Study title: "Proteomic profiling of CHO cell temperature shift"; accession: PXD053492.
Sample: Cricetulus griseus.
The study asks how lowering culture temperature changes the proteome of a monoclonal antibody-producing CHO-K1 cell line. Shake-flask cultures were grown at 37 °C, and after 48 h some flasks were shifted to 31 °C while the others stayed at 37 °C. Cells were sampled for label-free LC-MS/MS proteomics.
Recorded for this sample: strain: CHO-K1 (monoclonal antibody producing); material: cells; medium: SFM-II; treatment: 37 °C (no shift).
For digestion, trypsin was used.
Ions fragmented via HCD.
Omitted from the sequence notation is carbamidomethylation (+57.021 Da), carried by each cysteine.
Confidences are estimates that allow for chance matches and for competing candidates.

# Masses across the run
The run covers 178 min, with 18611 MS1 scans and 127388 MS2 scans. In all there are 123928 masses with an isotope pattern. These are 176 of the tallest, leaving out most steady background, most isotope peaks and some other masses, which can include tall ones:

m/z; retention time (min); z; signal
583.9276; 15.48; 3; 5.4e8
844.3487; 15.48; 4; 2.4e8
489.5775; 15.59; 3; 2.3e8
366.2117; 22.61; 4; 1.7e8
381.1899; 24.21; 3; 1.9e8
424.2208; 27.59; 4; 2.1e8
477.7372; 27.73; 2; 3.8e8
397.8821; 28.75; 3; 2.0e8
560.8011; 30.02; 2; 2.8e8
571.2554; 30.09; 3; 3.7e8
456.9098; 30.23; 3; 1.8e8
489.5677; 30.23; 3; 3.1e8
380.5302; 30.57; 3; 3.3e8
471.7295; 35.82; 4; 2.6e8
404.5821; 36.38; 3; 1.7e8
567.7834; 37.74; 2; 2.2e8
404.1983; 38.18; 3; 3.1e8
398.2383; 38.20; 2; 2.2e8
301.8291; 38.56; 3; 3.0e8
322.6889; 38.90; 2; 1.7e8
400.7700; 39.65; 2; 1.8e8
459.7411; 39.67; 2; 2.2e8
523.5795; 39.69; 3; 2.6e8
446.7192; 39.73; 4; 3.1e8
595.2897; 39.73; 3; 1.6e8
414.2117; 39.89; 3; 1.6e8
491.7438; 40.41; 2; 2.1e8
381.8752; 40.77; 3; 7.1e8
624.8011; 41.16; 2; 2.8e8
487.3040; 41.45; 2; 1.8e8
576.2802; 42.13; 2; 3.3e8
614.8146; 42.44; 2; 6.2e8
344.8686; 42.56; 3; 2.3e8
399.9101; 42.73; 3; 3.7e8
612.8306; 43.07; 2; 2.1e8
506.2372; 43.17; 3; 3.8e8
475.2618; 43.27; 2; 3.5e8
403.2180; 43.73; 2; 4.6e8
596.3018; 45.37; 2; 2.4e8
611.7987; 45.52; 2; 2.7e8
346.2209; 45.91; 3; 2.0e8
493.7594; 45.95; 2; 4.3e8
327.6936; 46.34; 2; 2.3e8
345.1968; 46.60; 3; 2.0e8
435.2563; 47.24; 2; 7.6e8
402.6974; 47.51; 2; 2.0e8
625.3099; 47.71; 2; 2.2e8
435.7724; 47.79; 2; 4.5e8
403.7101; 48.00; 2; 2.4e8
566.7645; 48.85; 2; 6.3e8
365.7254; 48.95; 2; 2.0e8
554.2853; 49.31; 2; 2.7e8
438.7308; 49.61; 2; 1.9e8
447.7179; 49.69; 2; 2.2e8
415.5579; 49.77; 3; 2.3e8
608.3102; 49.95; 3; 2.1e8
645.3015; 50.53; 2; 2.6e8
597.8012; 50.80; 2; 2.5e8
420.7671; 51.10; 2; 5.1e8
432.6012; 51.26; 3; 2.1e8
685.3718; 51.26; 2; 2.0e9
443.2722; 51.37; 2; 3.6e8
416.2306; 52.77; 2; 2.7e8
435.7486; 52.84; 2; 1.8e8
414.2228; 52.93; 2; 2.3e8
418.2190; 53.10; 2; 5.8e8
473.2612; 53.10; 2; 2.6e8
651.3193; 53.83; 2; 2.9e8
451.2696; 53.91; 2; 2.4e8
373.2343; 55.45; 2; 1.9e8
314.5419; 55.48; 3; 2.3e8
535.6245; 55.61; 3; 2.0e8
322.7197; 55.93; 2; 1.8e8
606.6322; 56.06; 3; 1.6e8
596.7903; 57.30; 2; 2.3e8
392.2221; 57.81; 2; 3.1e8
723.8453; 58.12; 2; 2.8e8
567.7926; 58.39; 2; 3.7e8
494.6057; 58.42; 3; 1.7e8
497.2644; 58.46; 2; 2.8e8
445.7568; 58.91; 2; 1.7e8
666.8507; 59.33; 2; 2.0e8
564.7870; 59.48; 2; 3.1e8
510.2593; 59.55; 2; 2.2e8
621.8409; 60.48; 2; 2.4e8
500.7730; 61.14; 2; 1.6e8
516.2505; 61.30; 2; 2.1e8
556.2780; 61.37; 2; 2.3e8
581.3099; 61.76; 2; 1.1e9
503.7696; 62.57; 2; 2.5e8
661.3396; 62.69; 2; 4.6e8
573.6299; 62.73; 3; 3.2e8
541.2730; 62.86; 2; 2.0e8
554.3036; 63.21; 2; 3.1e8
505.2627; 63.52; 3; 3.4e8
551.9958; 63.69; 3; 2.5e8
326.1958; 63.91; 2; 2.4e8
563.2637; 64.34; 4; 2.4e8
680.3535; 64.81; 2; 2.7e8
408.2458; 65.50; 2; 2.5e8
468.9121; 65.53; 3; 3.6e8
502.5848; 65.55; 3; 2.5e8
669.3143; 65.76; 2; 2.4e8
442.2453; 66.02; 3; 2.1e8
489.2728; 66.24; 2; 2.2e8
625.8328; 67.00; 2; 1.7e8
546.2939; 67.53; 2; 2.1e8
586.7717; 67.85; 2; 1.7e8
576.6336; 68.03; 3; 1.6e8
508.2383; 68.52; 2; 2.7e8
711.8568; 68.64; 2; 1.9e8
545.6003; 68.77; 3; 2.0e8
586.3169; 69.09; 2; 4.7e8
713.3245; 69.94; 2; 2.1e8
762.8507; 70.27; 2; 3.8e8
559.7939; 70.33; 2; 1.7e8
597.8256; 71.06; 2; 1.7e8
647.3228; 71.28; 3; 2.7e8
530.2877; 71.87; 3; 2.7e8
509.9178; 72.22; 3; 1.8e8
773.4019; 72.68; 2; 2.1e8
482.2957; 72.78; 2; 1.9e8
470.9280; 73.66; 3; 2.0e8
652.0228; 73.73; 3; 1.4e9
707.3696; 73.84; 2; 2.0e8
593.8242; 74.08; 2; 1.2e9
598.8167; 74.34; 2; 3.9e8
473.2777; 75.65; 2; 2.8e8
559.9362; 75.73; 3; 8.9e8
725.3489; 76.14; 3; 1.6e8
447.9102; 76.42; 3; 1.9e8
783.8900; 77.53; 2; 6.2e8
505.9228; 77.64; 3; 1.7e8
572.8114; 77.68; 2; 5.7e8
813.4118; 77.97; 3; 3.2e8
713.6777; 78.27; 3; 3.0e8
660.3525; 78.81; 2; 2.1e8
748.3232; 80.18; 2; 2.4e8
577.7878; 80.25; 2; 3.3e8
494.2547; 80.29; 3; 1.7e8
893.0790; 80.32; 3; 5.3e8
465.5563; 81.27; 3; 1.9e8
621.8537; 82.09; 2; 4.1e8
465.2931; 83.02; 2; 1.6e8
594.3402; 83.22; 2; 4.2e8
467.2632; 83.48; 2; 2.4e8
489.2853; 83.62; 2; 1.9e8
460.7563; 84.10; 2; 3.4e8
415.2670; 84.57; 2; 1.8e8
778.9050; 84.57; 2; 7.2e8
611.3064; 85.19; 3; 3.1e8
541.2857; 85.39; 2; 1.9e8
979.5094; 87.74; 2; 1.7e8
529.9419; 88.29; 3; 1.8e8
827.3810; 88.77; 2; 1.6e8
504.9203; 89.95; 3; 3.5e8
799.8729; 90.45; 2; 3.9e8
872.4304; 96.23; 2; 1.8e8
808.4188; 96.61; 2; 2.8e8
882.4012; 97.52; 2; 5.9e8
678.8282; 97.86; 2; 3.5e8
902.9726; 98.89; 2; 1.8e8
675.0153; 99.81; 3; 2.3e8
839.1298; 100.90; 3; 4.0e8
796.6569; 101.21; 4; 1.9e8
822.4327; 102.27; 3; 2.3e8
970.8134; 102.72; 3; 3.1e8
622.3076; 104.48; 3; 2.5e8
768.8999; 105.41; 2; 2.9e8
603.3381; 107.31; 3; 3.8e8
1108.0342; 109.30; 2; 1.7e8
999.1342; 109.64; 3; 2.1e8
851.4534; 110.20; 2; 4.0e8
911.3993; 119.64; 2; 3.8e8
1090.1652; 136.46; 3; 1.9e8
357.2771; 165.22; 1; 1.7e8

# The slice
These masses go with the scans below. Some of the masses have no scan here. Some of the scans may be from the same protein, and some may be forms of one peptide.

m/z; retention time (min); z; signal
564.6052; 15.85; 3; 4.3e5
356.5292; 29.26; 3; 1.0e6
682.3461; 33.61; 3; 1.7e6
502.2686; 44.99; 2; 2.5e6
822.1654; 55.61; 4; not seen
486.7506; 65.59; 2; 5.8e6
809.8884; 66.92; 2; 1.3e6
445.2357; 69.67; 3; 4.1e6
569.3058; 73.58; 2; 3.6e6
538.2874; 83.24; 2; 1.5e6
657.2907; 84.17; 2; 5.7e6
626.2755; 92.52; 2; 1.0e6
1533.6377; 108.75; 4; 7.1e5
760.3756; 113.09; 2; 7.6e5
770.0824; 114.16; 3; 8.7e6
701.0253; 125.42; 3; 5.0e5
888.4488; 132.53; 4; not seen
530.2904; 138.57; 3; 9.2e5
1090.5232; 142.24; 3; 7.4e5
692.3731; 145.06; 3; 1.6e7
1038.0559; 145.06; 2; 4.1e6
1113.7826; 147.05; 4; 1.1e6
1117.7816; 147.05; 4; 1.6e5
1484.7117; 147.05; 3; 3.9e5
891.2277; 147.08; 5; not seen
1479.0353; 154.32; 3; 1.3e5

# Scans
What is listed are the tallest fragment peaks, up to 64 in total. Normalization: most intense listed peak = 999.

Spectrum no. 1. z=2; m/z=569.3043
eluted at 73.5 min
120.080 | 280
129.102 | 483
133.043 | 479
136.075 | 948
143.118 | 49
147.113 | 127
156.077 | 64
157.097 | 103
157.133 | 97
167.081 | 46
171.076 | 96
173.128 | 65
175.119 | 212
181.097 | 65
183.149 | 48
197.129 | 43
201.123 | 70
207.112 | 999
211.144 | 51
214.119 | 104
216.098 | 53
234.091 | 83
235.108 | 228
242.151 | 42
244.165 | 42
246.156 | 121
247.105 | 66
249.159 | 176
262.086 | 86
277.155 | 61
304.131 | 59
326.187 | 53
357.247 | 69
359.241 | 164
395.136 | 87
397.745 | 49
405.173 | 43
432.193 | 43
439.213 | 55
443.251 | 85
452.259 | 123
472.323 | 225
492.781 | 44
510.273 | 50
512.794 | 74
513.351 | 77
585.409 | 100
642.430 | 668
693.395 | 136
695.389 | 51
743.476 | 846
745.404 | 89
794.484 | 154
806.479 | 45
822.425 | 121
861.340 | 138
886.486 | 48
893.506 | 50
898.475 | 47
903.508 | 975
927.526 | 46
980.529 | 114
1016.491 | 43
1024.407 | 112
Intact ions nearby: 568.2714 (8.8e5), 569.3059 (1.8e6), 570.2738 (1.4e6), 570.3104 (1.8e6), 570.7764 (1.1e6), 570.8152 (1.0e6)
Leading candidate: no confident match

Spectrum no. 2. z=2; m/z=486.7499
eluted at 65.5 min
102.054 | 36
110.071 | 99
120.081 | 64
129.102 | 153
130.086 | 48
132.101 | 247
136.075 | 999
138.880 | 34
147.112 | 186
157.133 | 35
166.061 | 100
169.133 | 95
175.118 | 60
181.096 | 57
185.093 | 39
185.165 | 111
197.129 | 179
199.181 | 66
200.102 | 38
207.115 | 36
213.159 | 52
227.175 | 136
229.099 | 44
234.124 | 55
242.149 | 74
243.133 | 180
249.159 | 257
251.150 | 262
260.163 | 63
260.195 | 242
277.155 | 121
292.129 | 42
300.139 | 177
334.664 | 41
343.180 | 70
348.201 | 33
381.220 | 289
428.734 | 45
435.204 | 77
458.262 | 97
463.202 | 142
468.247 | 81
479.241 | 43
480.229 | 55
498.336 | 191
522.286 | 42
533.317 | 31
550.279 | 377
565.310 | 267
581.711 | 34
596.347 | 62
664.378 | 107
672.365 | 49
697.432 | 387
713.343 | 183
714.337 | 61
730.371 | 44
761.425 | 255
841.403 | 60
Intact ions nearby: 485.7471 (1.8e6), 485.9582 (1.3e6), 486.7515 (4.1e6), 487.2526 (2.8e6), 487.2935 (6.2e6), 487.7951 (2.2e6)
Leading candidate: IHPMAYQL (confidence 99%)
Ion assignments: 132.101 = y1, 260.163 = y2, 251.150 = b2, 348.201 = b3, 479.241 = b4, 550.279 = b5, 713.343 = b6, 841.403 = b7, 242.149 = y2-H2O, 243.133 = y2-NH3, 522.286 = a5, 300.139 = int PMA, 463.202 = int PMAY, 110.071 = immonium H, 136.075 = immonium Y

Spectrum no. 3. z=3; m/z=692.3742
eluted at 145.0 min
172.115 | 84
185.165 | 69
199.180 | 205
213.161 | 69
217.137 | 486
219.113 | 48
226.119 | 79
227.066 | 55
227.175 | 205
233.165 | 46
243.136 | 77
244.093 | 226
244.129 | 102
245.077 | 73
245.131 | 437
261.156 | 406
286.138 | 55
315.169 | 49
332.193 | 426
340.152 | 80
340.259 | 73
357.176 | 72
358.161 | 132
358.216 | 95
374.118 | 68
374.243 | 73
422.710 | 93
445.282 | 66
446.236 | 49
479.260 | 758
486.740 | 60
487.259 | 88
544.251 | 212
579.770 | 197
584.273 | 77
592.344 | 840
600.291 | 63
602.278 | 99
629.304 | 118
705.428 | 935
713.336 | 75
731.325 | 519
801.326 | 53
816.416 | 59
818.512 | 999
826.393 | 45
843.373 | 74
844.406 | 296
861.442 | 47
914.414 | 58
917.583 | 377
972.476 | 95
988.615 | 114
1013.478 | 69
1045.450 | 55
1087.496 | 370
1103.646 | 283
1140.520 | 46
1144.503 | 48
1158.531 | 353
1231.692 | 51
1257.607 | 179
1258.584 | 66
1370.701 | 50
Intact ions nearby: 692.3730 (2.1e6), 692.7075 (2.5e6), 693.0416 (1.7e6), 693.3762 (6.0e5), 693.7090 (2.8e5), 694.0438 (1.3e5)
Leading candidate: MLLEDELQDAVLLLFANK (confidence 99%)
Ion assignments: 261.156 = y2, 332.193 = y3, 479.260 = y4, 592.344 = y5, 705.428 = y6, 818.512 = y7, 917.583 = y8, 988.615 = y9, 1103.646 = y10, 1231.692 = y11, 245.131 = b2, 358.216 = b3, 487.259 = b4, 602.278 = b5, 731.325 = b6, 844.406 = b7, 972.476 = b8, 1087.496 = b9, 1158.531 = b10, 1257.607 = b11, 1370.701 = b12, 244.129 = y2-NH3, 315.169 = y3-NH3, 584.273 = b5-H2O, 826.393 = b7-H2O, 1140.520 = b10-H2O, 217.137 = a2, 816.416 = a7, 185.165 = int VL-CO, 199.180 = int LL-CO, 213.161 = int VL, 219.113 = int FA, 227.066 = int ED-H2O, 227.175 = int LL, 244.093 = int QD, 245.077 = int ED, 286.138 = int DAV, 340.152 = int LED-H2O, 340.259 = int LLL, 357.176 = int LQD, 358.161 = int LED, 374.118 = int EDE, 374.243 = int LLF, 445.282 = int LLFA, 446.236 = int LFAN

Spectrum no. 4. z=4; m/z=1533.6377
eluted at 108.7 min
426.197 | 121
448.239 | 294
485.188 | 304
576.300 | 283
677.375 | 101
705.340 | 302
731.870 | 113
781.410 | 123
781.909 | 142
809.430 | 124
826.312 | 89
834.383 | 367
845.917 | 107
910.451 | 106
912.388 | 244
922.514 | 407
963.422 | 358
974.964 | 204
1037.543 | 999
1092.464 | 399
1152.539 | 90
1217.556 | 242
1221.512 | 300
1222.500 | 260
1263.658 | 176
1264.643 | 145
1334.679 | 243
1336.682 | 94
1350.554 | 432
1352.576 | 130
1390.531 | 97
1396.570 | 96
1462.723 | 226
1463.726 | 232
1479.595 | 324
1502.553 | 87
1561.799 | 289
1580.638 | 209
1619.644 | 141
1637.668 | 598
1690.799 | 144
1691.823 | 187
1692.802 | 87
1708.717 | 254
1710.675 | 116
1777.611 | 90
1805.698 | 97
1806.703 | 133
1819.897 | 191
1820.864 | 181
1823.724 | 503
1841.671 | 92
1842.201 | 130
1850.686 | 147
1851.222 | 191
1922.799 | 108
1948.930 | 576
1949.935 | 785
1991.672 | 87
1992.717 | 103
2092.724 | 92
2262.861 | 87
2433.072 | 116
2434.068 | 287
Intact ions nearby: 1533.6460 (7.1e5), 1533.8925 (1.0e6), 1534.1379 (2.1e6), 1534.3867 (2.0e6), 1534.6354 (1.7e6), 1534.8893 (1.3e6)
Leading candidate: unassigned

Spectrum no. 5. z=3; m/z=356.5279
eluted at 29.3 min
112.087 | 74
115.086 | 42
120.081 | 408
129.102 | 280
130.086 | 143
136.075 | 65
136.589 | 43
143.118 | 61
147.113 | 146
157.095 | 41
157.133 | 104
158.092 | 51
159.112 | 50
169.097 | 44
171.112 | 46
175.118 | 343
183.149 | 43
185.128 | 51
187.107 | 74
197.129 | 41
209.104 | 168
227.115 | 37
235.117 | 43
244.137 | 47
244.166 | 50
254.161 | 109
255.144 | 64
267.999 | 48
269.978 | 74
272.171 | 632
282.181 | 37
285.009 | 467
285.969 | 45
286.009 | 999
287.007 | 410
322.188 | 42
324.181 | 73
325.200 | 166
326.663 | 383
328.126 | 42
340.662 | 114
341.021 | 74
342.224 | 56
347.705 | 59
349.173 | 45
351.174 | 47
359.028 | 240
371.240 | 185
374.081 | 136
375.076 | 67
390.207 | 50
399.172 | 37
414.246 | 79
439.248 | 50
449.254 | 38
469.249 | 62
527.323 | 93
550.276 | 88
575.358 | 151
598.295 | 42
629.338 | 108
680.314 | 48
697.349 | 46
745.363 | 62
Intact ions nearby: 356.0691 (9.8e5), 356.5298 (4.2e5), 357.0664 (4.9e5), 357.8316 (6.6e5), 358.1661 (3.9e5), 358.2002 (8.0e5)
Leading candidate: RPANQ[-17.0265]FVPR (confidence 40%) or RPAN[-17.0265]QFVPR (confidence 35%)
Ion assignments for the leading candidate: 175.118 = y1, 272.171 = y2, 136.589 = y2^2+, 371.240 = y3, 629.338 = y5, 254.161 = b2, 325.200 = b3, 550.276 = b5, 349.173 = b6^2+, 158.092 = y1-NH3, 255.144 = y2-NH3, 680.314 = b6-NH3, 340.662 = b6-NH3^2+, 112.087 = immonium R-NH3, 120.081 = immonium F

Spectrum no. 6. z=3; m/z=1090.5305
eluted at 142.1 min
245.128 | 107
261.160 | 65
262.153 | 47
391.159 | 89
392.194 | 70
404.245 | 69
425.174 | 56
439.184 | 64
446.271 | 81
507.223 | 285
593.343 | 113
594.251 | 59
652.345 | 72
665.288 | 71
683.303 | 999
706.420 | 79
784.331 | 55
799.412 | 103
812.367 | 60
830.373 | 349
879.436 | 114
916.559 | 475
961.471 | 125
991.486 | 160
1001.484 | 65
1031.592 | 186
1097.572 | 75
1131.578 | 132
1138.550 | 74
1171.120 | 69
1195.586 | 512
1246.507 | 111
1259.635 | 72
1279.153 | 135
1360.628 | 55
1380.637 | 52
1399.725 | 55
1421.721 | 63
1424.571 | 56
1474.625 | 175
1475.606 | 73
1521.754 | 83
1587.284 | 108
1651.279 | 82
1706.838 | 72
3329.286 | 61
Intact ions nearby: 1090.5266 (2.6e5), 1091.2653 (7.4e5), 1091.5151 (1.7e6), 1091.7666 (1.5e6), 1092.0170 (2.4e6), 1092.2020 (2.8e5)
Leading candidate: FEFQDVIPPDDFLTSDEELDPILFGTLR via the M+1 peak (confidence 60%)
Ion assignments: 446.271 = y4, 593.343 = y5, 706.420 = y6, 916.559 = y8, 1031.592 = y9, 1195.586 = y21^2+, 879.436 = b7, 1138.550 = y20-NH3^2+, 391.159 = int FQD

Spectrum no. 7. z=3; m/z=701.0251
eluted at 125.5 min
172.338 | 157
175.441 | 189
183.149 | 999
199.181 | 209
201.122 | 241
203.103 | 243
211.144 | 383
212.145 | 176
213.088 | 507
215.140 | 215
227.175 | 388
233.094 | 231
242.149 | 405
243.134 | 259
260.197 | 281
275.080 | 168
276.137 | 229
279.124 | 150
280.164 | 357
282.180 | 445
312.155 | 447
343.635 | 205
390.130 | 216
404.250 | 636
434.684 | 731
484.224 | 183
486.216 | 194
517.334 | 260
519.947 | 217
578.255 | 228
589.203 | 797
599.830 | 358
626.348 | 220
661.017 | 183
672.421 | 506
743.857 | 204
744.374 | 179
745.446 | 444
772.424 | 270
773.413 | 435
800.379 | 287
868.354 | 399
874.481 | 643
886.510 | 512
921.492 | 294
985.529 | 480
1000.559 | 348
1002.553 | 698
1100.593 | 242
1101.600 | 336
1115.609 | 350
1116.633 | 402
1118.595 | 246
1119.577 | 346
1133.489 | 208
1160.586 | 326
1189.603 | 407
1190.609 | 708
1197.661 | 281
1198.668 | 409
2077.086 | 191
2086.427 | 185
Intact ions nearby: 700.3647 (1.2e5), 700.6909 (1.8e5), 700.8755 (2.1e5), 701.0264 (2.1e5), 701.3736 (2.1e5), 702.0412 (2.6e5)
Leading candidate: QCNDAPISVLQEDIIGSLK via the M+1 peak (confidence 90%)
Ion assignments: 260.197 = y2, 404.250 = y4, 517.334 = y5, 745.446 = y7, 874.481 = y8, 1002.553 = y9, 589.203 = b5, 985.529 = y9-NH3, 1197.661 = y11-NH3, 868.354 = b8-H2O, 282.180 = int API, 486.216 = int LQED, 1198.668 = y11-NH3 M+1

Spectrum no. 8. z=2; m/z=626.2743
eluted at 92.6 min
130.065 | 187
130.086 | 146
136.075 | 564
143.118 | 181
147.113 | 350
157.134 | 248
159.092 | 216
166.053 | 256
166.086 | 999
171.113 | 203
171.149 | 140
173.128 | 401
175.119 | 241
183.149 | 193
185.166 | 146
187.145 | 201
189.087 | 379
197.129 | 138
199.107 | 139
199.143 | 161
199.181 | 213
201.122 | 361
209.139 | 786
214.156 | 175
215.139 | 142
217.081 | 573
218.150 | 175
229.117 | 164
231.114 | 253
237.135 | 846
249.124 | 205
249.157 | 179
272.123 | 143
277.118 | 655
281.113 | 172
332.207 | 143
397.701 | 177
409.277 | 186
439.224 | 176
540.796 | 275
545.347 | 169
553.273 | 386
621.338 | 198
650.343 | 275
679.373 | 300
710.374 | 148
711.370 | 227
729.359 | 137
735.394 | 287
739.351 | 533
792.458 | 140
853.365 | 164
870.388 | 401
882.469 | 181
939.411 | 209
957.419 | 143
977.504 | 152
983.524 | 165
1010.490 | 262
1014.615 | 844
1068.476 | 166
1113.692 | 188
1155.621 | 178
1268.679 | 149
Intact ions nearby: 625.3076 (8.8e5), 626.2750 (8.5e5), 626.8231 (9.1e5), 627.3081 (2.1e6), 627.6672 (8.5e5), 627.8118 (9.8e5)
Leading candidate: STLHNWMSEF (confidence 99%)
Ion assignments: 166.086 = y1, 189.087 = b2, 439.224 = b4, 553.273 = b5, 739.351 = b6, 870.388 = b7, 957.419 = b8, 277.118 = y2-H2O, 853.365 = b7-NH3, 939.411 = b8-H2O, 159.092 = immonium W

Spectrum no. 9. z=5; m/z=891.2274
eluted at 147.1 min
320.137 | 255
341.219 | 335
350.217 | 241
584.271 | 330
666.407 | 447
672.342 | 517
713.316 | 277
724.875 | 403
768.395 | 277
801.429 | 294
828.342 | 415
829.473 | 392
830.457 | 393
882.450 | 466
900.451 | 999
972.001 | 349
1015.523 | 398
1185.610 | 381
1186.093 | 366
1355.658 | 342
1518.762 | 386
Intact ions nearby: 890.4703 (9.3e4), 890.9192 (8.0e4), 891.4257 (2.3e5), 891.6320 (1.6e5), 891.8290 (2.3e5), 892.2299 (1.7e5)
Leading candidate: QALDMILDLEPDEELEDNPNQSDLIEQAAEMLYGLIHAR (confidence 60%)
Ion assignments: 666.407 = y6, 829.473 = y7, 972.001 = y17^2+, 1015.523 = y18^2+, 672.342 = b6, 900.451 = b8, 1185.610 = y10-NH3, 1355.658 = y24-NH3^2+, 768.395 = b7-NH3, 882.450 = b8-H2O

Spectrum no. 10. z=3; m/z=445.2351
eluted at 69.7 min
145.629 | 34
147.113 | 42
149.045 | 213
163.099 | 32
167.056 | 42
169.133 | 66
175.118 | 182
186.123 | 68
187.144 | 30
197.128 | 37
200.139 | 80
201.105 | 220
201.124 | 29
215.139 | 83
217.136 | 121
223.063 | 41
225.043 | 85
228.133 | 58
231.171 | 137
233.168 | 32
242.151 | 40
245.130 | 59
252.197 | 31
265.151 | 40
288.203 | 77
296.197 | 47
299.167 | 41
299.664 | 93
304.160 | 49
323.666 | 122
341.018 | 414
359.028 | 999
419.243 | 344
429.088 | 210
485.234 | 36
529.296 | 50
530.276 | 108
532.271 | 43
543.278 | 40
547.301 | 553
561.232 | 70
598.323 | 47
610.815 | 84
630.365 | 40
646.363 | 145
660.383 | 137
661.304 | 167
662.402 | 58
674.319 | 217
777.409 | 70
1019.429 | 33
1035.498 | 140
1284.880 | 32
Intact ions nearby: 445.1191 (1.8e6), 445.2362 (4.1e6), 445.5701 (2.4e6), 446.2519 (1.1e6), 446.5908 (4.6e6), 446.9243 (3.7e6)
Leading candidate: IGKDEMLQMIR (confidence 99%)
Ion assignments: 175.118 = y1, 288.203 = y2, 419.243 = y3, 547.301 = y4, 660.383 = y5, 1035.498 = y8, 610.815 = y10^2+, 543.278 = b5, 674.319 = b6, 530.276 = y4-NH3

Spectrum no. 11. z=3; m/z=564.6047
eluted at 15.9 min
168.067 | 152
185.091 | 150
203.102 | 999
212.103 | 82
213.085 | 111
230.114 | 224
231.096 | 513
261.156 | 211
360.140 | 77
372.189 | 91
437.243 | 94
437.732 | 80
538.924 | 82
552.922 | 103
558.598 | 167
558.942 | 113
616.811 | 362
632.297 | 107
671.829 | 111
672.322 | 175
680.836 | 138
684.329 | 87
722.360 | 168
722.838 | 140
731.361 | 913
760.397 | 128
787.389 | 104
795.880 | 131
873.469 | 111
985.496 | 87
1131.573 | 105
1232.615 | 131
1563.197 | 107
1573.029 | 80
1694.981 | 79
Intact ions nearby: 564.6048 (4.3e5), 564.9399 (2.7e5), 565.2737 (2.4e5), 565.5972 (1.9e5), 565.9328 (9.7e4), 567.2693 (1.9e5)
Leading candidate: TETQTEELKQNENK (confidence 99%)
Ion assignments: 261.156 = y2, 632.297 = y5, 760.397 = y6, 873.469 = y7, 437.243 = y7^2+, 1131.573 = y9, 1232.615 = y10, 616.811 = y10^2+, 680.836 = y11^2+, 731.361 = y12^2+, 795.880 = y13^2+, 231.096 = b2, 372.189 = y3-H2O, 985.496 = y8-NH3, 671.829 = y11-H2O^2+, 672.322 = y11-NH3^2+, 722.360 = y12-H2O^2+, 722.838 = y12-NH3^2+, 213.085 = b2-H2O, 203.102 = a2, 558.598 = prec-H2O^3+, 558.942 = prec-NH3^3+, 212.103 = int TQ-H2O, 230.114 = int TQ, 360.140 = int TEE

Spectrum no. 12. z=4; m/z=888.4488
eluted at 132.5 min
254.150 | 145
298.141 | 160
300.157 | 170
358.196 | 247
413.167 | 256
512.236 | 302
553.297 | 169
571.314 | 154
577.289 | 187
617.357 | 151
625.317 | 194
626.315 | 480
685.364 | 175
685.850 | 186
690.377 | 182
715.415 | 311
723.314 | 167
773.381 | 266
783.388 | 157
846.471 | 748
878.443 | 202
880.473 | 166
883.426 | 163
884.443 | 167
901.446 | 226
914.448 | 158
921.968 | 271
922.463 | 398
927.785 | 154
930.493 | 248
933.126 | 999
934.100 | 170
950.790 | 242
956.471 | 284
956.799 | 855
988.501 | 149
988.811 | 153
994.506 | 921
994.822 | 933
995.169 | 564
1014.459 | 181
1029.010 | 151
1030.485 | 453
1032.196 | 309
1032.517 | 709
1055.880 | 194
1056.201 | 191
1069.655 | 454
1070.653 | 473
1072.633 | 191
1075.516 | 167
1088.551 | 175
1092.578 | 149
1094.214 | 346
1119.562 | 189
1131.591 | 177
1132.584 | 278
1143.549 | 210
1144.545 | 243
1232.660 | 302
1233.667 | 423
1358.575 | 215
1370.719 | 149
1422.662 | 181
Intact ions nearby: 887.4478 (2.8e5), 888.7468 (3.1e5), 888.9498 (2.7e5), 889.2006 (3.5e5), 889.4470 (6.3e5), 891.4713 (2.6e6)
Leading candidate: GTLDALLAGERDPWNVSSEGIHTVDQVLSEVSR (confidence 90%)
Ion assignments: 577.289 = y5, 690.377 = y6, 1032.517 = y9, 1131.591 = y10, 1232.660 = y11, 685.364 = y12^2+, 878.443 = y16^2+, 921.968 = y17^2+, 956.471 = y26^3+, 571.314 = b6, 254.150 = b3-H2O, 553.297 = b6-H2O, 922.463 = y17^2+ M+1, 956.799 = y26^3+ M+1, 1233.667 = y11 M+1

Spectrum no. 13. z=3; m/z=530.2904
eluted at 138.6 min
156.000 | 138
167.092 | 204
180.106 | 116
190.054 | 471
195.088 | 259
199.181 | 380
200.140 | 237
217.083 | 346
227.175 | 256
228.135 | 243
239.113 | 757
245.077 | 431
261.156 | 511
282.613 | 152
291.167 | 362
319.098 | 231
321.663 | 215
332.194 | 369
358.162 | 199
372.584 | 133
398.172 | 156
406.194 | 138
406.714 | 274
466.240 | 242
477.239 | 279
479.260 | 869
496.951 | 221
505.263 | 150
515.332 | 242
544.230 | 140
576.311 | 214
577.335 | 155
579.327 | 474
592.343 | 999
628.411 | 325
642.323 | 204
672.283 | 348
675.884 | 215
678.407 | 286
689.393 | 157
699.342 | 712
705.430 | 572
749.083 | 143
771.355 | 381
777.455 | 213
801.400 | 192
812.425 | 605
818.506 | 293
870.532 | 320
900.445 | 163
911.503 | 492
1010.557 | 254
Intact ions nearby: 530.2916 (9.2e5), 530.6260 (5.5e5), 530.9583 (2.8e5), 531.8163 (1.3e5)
Against scan 3, the neutral mass is about 486.25 Da lighter. The peaks in common include that scan's y2, y3, y4, y5, y6 and y7. Shifted by that mass: scan 3's b6 to 245.077 (b2 here), b7 to 358.162 (b3 here), b10 to 672.283 (b6 here), b11 to 771.355 (b7 here).
Leading candidate: DELQDAVLLLFANK (confidence 99%)
Ion assignments: 261.156 = y2, 332.194 = y3, 479.260 = y4, 592.343 = y5, 705.430 = y6, 818.506 = y7, 245.077 = b2, 358.162 = b3, 672.283 = b6, 771.355 = b7, 217.083 = a2

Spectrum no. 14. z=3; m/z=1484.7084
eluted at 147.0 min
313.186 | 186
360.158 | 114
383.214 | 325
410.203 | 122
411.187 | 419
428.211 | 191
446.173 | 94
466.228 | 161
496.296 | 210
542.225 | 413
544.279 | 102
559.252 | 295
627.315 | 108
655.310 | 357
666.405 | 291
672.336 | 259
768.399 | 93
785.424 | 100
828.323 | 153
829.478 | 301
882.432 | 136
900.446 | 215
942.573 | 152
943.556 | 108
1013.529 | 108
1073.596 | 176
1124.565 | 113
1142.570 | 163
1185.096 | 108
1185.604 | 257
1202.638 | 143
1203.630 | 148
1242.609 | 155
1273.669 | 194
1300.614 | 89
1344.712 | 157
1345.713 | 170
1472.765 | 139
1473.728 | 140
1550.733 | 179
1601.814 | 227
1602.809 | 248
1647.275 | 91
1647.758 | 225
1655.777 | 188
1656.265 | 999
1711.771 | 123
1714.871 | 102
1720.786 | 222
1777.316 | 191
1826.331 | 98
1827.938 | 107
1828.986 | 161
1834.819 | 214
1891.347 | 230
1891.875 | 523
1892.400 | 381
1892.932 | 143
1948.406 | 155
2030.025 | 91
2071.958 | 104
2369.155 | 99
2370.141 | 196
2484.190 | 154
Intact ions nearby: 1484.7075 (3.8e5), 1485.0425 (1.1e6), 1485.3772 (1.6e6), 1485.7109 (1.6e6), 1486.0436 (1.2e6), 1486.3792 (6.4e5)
Leading candidate: QALDMILDLEPDEELEDNPNQSDLIEQAAEMLYGLIHAR (confidence 99%)
Ion assignments: 383.214 = y3, 496.296 = y4, 666.405 = y6, 829.478 = y7, 1073.596 = y9, 1202.638 = y10, 1273.669 = y11, 1344.712 = y12, 1472.765 = y13, 1601.814 = y14, 1714.871 = y15, 2030.025 = y18, 2369.155 = y21, 1185.096 = y21^2+, 1655.777 = y29^2+, 313.186 = b3, 428.211 = b4, 559.252 = b5, 672.336 = b6, 785.424 = b7, 900.446 = b8, 1013.529 = b9, 1142.570 = b10, 1185.604 = y10-NH3, 1647.275 = y29-NH3^2+, 1711.771 = y30-NH3^2+, 410.203 = b4-H2O, 411.187 = b4-NH3, 542.225 = b5-NH3, 655.310 = b6-NH3, 768.399 = b7-NH3, 882.432 = b8-H2O, 1124.565 = b10-H2O, 360.158 = int LDM, 1203.630 = y10 M+1, 1345.713 = y12 M+1, 1602.809 = y14 M+1, 2370.141 = y21 M+1

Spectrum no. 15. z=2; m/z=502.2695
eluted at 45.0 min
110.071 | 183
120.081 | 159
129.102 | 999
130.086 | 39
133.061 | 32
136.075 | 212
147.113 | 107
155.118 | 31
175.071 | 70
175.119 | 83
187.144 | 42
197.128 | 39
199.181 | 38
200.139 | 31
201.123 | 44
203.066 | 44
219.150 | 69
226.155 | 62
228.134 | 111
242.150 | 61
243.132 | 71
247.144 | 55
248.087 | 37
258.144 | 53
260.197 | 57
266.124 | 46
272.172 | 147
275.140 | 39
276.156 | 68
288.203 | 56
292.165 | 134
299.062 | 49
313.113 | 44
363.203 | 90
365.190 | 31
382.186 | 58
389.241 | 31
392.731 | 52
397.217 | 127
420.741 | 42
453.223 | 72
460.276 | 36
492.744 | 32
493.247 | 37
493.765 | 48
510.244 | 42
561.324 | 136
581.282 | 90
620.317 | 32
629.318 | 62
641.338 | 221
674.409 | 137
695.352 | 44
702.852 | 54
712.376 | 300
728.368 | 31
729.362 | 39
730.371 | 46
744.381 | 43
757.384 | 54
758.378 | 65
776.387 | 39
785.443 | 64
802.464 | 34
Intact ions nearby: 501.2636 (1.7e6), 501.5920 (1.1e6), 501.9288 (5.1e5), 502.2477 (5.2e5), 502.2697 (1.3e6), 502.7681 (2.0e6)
Leading candidate: YKAPFHQL (confidence 98%)
Ion assignments: 397.217 = y3, 641.338 = y5, 712.376 = y6, 420.741 = y7^2+, 292.165 = b2, 363.203 = b3, 744.381 = b6, 242.150 = y2-H2O, 243.132 = y2-NH3, 695.352 = y6-NH3, 275.140 = b2-NH3, 382.186 = int PFH, 453.223 = int APFH, 510.244 = int PFHQ, 110.071 = immonium H, 120.081 = immonium F, 136.075 = immonium Y

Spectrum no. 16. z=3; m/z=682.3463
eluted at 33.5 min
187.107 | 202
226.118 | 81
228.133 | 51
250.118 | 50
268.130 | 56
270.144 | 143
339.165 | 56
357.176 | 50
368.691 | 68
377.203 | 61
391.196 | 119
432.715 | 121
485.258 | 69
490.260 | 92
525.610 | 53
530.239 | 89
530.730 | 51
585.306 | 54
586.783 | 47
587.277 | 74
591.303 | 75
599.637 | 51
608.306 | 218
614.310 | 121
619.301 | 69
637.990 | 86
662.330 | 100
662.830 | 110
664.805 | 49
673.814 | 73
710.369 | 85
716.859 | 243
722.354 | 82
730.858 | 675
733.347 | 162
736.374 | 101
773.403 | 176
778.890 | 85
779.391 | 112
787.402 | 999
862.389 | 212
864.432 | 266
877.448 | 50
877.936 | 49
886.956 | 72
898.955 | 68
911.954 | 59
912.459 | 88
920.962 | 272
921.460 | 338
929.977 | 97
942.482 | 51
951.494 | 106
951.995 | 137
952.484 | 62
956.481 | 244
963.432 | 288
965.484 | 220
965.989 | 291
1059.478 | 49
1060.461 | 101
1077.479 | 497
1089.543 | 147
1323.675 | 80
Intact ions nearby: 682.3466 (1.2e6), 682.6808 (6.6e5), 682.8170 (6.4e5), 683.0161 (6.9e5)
Leading candidate: RPPEQQQPQPHHIPTSAP (confidence 99%)
Ion assignments: 187.107 = y2, 956.481 = y9, 591.303 = y11^2+, 608.306 = b5, 736.374 = b6, 368.691 = b6^2+, 864.432 = b7, 432.715 = b7^2+, 1089.543 = b9, 1323.675 = b11, 662.330 = b11^2+, 730.858 = b12^2+, 787.402 = b13^2+, 929.977 = b16^2+, 965.484 = b17^2+, 357.176 = y4-H2O, 710.369 = y13-H2O^2+, 722.354 = b12-NH3^2+, 778.890 = b13-NH3^2+, 877.448 = b15-H2O^2+, 877.936 = b15-NH3^2+, 920.962 = b16-H2O^2+, 921.460 = b16-NH3^2+, 226.118 = int QP, 485.258 = int PHHI, 662.830 = b11^2+ M+1, 779.391 = b13-NH3^2+ M+1, 965.989 = b17^2+ M+1

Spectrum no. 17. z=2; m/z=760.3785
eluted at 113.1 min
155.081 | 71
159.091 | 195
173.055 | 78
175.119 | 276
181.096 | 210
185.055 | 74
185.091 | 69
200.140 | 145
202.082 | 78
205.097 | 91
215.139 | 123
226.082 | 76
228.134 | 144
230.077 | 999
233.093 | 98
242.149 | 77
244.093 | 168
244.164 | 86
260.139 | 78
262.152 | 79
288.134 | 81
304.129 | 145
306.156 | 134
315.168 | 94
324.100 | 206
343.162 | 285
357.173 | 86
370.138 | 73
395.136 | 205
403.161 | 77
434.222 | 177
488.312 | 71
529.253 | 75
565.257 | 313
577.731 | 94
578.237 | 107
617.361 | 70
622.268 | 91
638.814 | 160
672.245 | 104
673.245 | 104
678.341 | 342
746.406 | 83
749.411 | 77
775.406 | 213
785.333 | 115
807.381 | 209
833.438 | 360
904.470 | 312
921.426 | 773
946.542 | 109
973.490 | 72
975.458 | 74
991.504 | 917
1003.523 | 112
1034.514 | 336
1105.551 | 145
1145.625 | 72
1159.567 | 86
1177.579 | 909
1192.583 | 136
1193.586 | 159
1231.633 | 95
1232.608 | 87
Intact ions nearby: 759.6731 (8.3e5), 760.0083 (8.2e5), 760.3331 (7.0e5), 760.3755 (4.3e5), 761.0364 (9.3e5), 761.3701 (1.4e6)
Leading candidate: DNIWSASEELLSR (confidence 90%)
Ion assignments: 175.119 = y1, 262.152 = y2, 488.312 = y4, 617.361 = y5, 746.406 = y6, 833.438 = y7, 904.470 = y8, 991.504 = y9, 1177.579 = y10, 230.077 = b2, 343.162 = b3, 973.490 = y9-H2O, 1159.567 = y10-H2O, 202.082 = a2, 315.168 = a3, 200.140 = int NI-CO, 228.134 = int NI, 159.091 = immonium W
Probably mixed in: YCAYNIGDQSAINELMQMR, 3+, precursor 759.67. Ions: 306.156 = y2, 324.100 = b2, 395.136 = b3, 565.257 = y4, 672.245 = b5, 678.341 = y5, 807.381 = y6, 921.426 = y7, 1034.514 = y8, 1105.551 = y9, 1192.583 = y10

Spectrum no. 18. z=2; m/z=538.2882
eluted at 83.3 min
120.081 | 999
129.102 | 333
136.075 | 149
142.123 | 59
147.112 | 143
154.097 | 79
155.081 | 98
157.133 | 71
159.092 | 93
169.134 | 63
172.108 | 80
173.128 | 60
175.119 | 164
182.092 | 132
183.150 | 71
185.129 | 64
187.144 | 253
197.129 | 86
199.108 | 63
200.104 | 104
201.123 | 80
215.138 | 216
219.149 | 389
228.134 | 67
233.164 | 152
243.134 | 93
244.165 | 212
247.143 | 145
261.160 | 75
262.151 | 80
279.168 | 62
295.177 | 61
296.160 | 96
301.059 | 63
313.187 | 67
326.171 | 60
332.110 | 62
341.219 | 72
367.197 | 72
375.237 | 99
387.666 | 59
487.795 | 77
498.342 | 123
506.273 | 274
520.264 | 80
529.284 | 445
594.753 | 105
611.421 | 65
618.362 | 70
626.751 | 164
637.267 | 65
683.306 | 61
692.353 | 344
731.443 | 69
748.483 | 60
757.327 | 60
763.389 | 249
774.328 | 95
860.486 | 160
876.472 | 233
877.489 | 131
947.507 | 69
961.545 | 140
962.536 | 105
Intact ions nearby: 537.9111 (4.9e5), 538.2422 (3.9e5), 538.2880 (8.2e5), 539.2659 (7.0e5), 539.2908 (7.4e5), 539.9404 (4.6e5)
Leading candidate: QALAWMISR (confidence 99%)
Ion assignments: 175.119 = y1, 262.151 = y2, 375.237 = y3, 506.273 = y4, 692.353 = y5, 763.389 = y6, 876.472 = y7, 947.507 = y8, 200.104 = b2, 313.187 = b3, 182.092 = b2-H2O, 295.177 = b3-H2O, 296.160 = b3-NH3, 367.197 = b4-NH3, 172.108 = a2, 529.284 = prec-H2O^2+, 159.092 = immonium W

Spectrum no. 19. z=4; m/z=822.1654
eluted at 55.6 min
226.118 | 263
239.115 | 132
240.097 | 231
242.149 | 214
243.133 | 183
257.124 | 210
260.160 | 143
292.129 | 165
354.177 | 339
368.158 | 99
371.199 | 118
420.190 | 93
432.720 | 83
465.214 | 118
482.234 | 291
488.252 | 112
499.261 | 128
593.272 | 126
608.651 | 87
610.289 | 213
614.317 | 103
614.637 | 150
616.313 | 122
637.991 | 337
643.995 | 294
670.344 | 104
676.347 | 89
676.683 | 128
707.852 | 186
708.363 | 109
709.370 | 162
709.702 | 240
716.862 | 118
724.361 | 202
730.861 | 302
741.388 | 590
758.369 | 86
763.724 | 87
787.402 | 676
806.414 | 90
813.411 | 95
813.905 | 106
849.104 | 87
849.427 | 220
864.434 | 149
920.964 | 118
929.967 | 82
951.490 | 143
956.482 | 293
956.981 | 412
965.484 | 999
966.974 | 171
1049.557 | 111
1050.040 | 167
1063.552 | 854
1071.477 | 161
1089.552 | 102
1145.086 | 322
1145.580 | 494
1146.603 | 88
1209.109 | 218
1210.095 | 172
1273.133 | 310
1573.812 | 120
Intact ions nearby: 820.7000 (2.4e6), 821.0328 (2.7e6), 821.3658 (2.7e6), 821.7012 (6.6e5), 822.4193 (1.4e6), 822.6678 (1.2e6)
Against scan 16, this peptide measures about 1240.62 Da heavier. The peaks in common include that scan's b7, b7^2+, b9, b12^2+, b13^2+, b16^2+ and b17^2+.
Leading candidate: RPPEQQQPQPHHIPTSAPVYQQPQQQQL (confidence 90%)
Ion assignments: 260.160 = y2, 741.388 = y6, 864.434 = b7, 432.720 = b7^2+, 1089.552 = b9, 730.861 = b12^2+, 1573.812 = b13, 787.402 = b13^2+, 929.967 = b16^2+, 965.484 = b17^2+, 643.995 = b17^3+, 676.347 = b18^3+, 1063.552 = b19^2+, 709.370 = b19^3+, 1145.086 = b20^2+, 763.724 = b20^3+, 1209.109 = b21^2+, 806.414 = b21^3+, 1273.133 = b22^2+, 849.104 = b22^3+, 242.149 = y2-H2O, 243.133 = y2-NH3, 371.199 = y3-NH3, 499.261 = y4-NH3, 724.361 = y6-NH3, 920.964 = b16-H2O^2+, 956.482 = b17-H2O^2+, 956.981 = b17-NH3^2+, 226.118 = int QP, 257.124 = int QQ, 292.129 = int YQ, 354.177 = int QQP, 420.190 = int YQQ, 482.234 = int QQQP, 488.252 = int PVYQ, 616.313 = int PVYQQ, 676.683 = b18^3+ M+1, 709.702 = b19^3+ M+1, 1145.580 = b20^2+ M+1

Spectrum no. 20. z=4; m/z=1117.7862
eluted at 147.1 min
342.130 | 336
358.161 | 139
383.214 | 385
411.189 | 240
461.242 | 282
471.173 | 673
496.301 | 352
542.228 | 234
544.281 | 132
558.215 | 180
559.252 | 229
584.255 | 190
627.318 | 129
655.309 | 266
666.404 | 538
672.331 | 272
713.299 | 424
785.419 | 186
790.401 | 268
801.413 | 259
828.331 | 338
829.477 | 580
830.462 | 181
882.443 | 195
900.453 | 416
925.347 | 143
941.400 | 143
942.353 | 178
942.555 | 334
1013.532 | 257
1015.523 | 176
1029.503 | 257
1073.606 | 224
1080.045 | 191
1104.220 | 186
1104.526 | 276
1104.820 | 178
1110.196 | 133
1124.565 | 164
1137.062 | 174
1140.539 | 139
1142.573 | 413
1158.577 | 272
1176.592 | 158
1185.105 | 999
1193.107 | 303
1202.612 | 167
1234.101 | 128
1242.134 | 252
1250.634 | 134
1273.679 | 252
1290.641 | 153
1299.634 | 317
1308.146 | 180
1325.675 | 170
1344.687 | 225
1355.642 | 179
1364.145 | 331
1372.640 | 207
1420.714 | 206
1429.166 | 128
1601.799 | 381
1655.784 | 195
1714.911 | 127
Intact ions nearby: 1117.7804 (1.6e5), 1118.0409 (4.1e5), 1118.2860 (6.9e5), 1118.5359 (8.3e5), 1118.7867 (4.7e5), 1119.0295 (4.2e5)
Relative to scan 14, the neutral mass is about 16.01 Da heavier. The peaks in common include scan 14's y6, y7, y9, y10, y11, y12, y14 and y21^2+.
Leading candidate: QALDMILDLEP[+15.9949]DEELEDNPNQSDLIEQAAEMLYGLIHAR (confidence 98%)
Ion assignments: 383.214 = y3, 496.301 = y4, 666.404 = y6, 829.477 = y7, 942.555 = y8, 1073.606 = y9, 1202.612 = y10, 1273.679 = y11, 1344.687 = y12, 1601.799 = y14, 801.413 = y14^2+, 1714.911 = y15, 1015.523 = y18^2+, 1185.105 = y21^2+, 790.401 = y21^3+, 1242.134 = y22^2+, 1299.634 = y23^2+, 1364.145 = y24^2+, 1420.714 = y25^2+, 559.252 = b5, 672.331 = b6, 785.419 = b7, 900.453 = b8, 1013.532 = b9, 1142.573 = b10, 1176.592 = y21-NH3^2+, 1290.641 = y23-H2O^2+, 1355.642 = y24-NH3^2+, 411.189 = b4-NH3, 542.228 = b5-NH3, 655.309 = b6-NH3, 882.443 = b8-H2O, 1124.565 = b10-H2O, 358.161 = int DLE

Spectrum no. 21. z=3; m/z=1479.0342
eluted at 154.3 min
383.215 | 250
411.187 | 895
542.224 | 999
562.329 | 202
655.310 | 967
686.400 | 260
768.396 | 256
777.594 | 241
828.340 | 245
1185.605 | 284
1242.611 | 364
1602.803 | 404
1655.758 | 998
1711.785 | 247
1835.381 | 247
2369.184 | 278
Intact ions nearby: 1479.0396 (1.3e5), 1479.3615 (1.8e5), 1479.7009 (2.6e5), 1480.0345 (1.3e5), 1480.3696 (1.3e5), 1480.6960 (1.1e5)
Leading candidate: Q[-17.0265]ALDMILDLEPDEELEDNPNQSDLIEQAAEMLYGLIHAR (confidence 25%) or QALDMILDLEPDEELEDN[-17.0265]PNQSDLIEQAAEMLYGLIHAR (confidence 5%)
Ion assignments for the leading candidate: 383.215 = y3, 2369.184 = y21, 1655.758 = y29^2+, 411.187 = b4, 542.224 = b5, 655.310 = b6, 768.396 = b7, 1185.605 = y10-NH3, 1711.785 = y30-NH3^2+

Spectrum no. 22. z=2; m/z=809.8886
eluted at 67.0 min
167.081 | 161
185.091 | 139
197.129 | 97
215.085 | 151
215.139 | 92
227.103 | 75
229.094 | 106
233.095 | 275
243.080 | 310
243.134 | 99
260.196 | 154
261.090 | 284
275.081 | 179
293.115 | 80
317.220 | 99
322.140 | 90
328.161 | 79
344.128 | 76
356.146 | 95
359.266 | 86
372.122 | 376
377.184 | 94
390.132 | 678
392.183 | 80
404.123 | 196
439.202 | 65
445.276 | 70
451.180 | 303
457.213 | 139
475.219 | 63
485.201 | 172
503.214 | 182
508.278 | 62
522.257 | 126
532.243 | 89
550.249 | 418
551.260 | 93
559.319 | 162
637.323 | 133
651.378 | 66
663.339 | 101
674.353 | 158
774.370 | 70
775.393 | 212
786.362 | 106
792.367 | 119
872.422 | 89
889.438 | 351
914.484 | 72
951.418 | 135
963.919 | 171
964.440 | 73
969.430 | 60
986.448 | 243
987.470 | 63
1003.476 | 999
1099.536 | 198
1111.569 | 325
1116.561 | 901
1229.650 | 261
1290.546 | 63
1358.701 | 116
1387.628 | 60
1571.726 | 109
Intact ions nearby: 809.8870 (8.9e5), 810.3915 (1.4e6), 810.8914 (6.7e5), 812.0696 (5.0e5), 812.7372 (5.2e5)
Leading candidate: EMEILNNTDNQGIK (confidence 99%)
Ion assignments: 260.196 = y2, 317.220 = y3, 445.276 = y4, 559.319 = y5, 674.353 = y6, 775.393 = y7, 889.438 = y8, 1003.476 = y9, 1116.561 = y10, 1229.650 = y11, 1358.701 = y12, 261.090 = b2, 390.132 = b3, 503.214 = b4, 872.422 = y8-NH3, 986.448 = y9-NH3, 1099.536 = y10-NH3, 243.080 = b2-H2O, 372.122 = b3-H2O, 485.201 = b4-H2O, 233.095 = a2, 475.219 = a4, 215.139 = int EI-CO, 229.094 = int NN, 243.134 = int EI

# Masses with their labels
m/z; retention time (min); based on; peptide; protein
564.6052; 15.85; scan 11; TETQTEELKQNENK; Nipbl
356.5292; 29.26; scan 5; RPANQ[-17.0265]FVPR (only a guess); Csnk2b, if the peptide is right
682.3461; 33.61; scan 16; RPPEQQQPQPHHIPTSAP; Lasp1
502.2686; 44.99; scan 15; YKAPFHQL; Smarca5
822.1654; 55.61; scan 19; RPPEQQQPQPHHIPTSAPVYQQPQQQQL; Lasp1
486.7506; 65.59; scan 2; IHPMAYQL; Csnk2b
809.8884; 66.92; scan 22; EMEILNNTDNQGIK; Iqgap2
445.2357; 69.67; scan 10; IGKDEMLQMIR; Smarca5
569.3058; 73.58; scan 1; no label; -
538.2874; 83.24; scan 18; QALAWMISR; Hltf
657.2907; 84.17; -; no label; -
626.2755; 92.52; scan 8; STLHNWMSEF; Smarca5
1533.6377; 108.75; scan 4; no label; -
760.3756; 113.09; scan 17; DNIWSASEELLSR; Iqgap2
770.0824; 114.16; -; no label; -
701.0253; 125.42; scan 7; QCNDAPISVLQEDIIGSLK via the M+1 peak; Nipbl
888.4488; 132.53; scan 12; GTLDALLAGERDPWNVSSEGIHTVDQVLSEVSR; EEF1A lysine methyltransferase 4 (G3I315)
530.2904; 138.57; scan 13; DELQDAVLLLFANK; Arf4
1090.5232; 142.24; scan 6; FEFQDVIPPDDFLTSDEELDPILFGTLR via the M+1 peak (uncertain); Hltf, if the peptide is right
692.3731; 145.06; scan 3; MLLEDELQDAVLLLFANK; Arf4
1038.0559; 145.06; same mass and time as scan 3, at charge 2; MLLEDELQDAVLLLFANK; Arf4
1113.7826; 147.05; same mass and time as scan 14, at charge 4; QALDMILDLEPDEELEDNPNQSDLIEQAAEMLYGLIHAR; Csnk2b
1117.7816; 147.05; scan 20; QALDMILDLEP[+15.9949]DEELEDNPNQSDLIEQAAEMLYGLIHAR; Csnk2b
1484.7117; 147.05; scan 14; QALDMILDLEPDEELEDNPNQSDLIEQAAEMLYGLIHAR; Csnk2b
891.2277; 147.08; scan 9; QALDMILDLEPDEELEDNPNQSDLIEQAAEMLYGLIHAR (uncertain); Csnk2b, if the peptide is right
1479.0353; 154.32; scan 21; Q[-17.0265]ALDMILDLEPDEELEDNPNQSDLIEQAAEMLYGLIHAR (only a guess); Csnk2b, if the peptide is right

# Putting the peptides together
- Scans 2, 14 and 20: 2 peptides of Casein kinase II subunit beta (Csnk2b, G3HZG2). These scans cover residues 48-86 and 192-199 of its 215 residues. Scans 5, 9 and 21 may belong here too.
- Scans 3 and 13: 2 peptides of ADP-ribosylation factor (Arf4, G3GUS2). These scans cover residues 110-127 of its 180 residues.
- Scans 7 and 11: 2 peptides of Nipped-B protein (Nipbl, A0A8C2N1I0). These scans cover residues 572-590 and 644-657 of its 2799 residues.
- Scans 8, 10 and 15: 3 peptides of SWI/SNF-related matrix-associated actin-dependent regulator of chromatin subfamily A member 5 isoform X2 (Smarca5, A0A9J7JHL2). These scans cover residues 247-256, 653-663 and 936-943 of its 1060 residues.
- Scans 16 and 19: 2 peptides of LIM and SH3 domain protein 1 (Lasp1, A0A3L7HCL7). These scans cover residues 154-181 of its 263 residues.
- Scans 17 and 22: 2 peptides of IQ motif containing GTPase activating protein 2 (Iqgap2, A0A8C2MQW5). These scans cover residues 654-666 and 859-872 of its 1575 residues.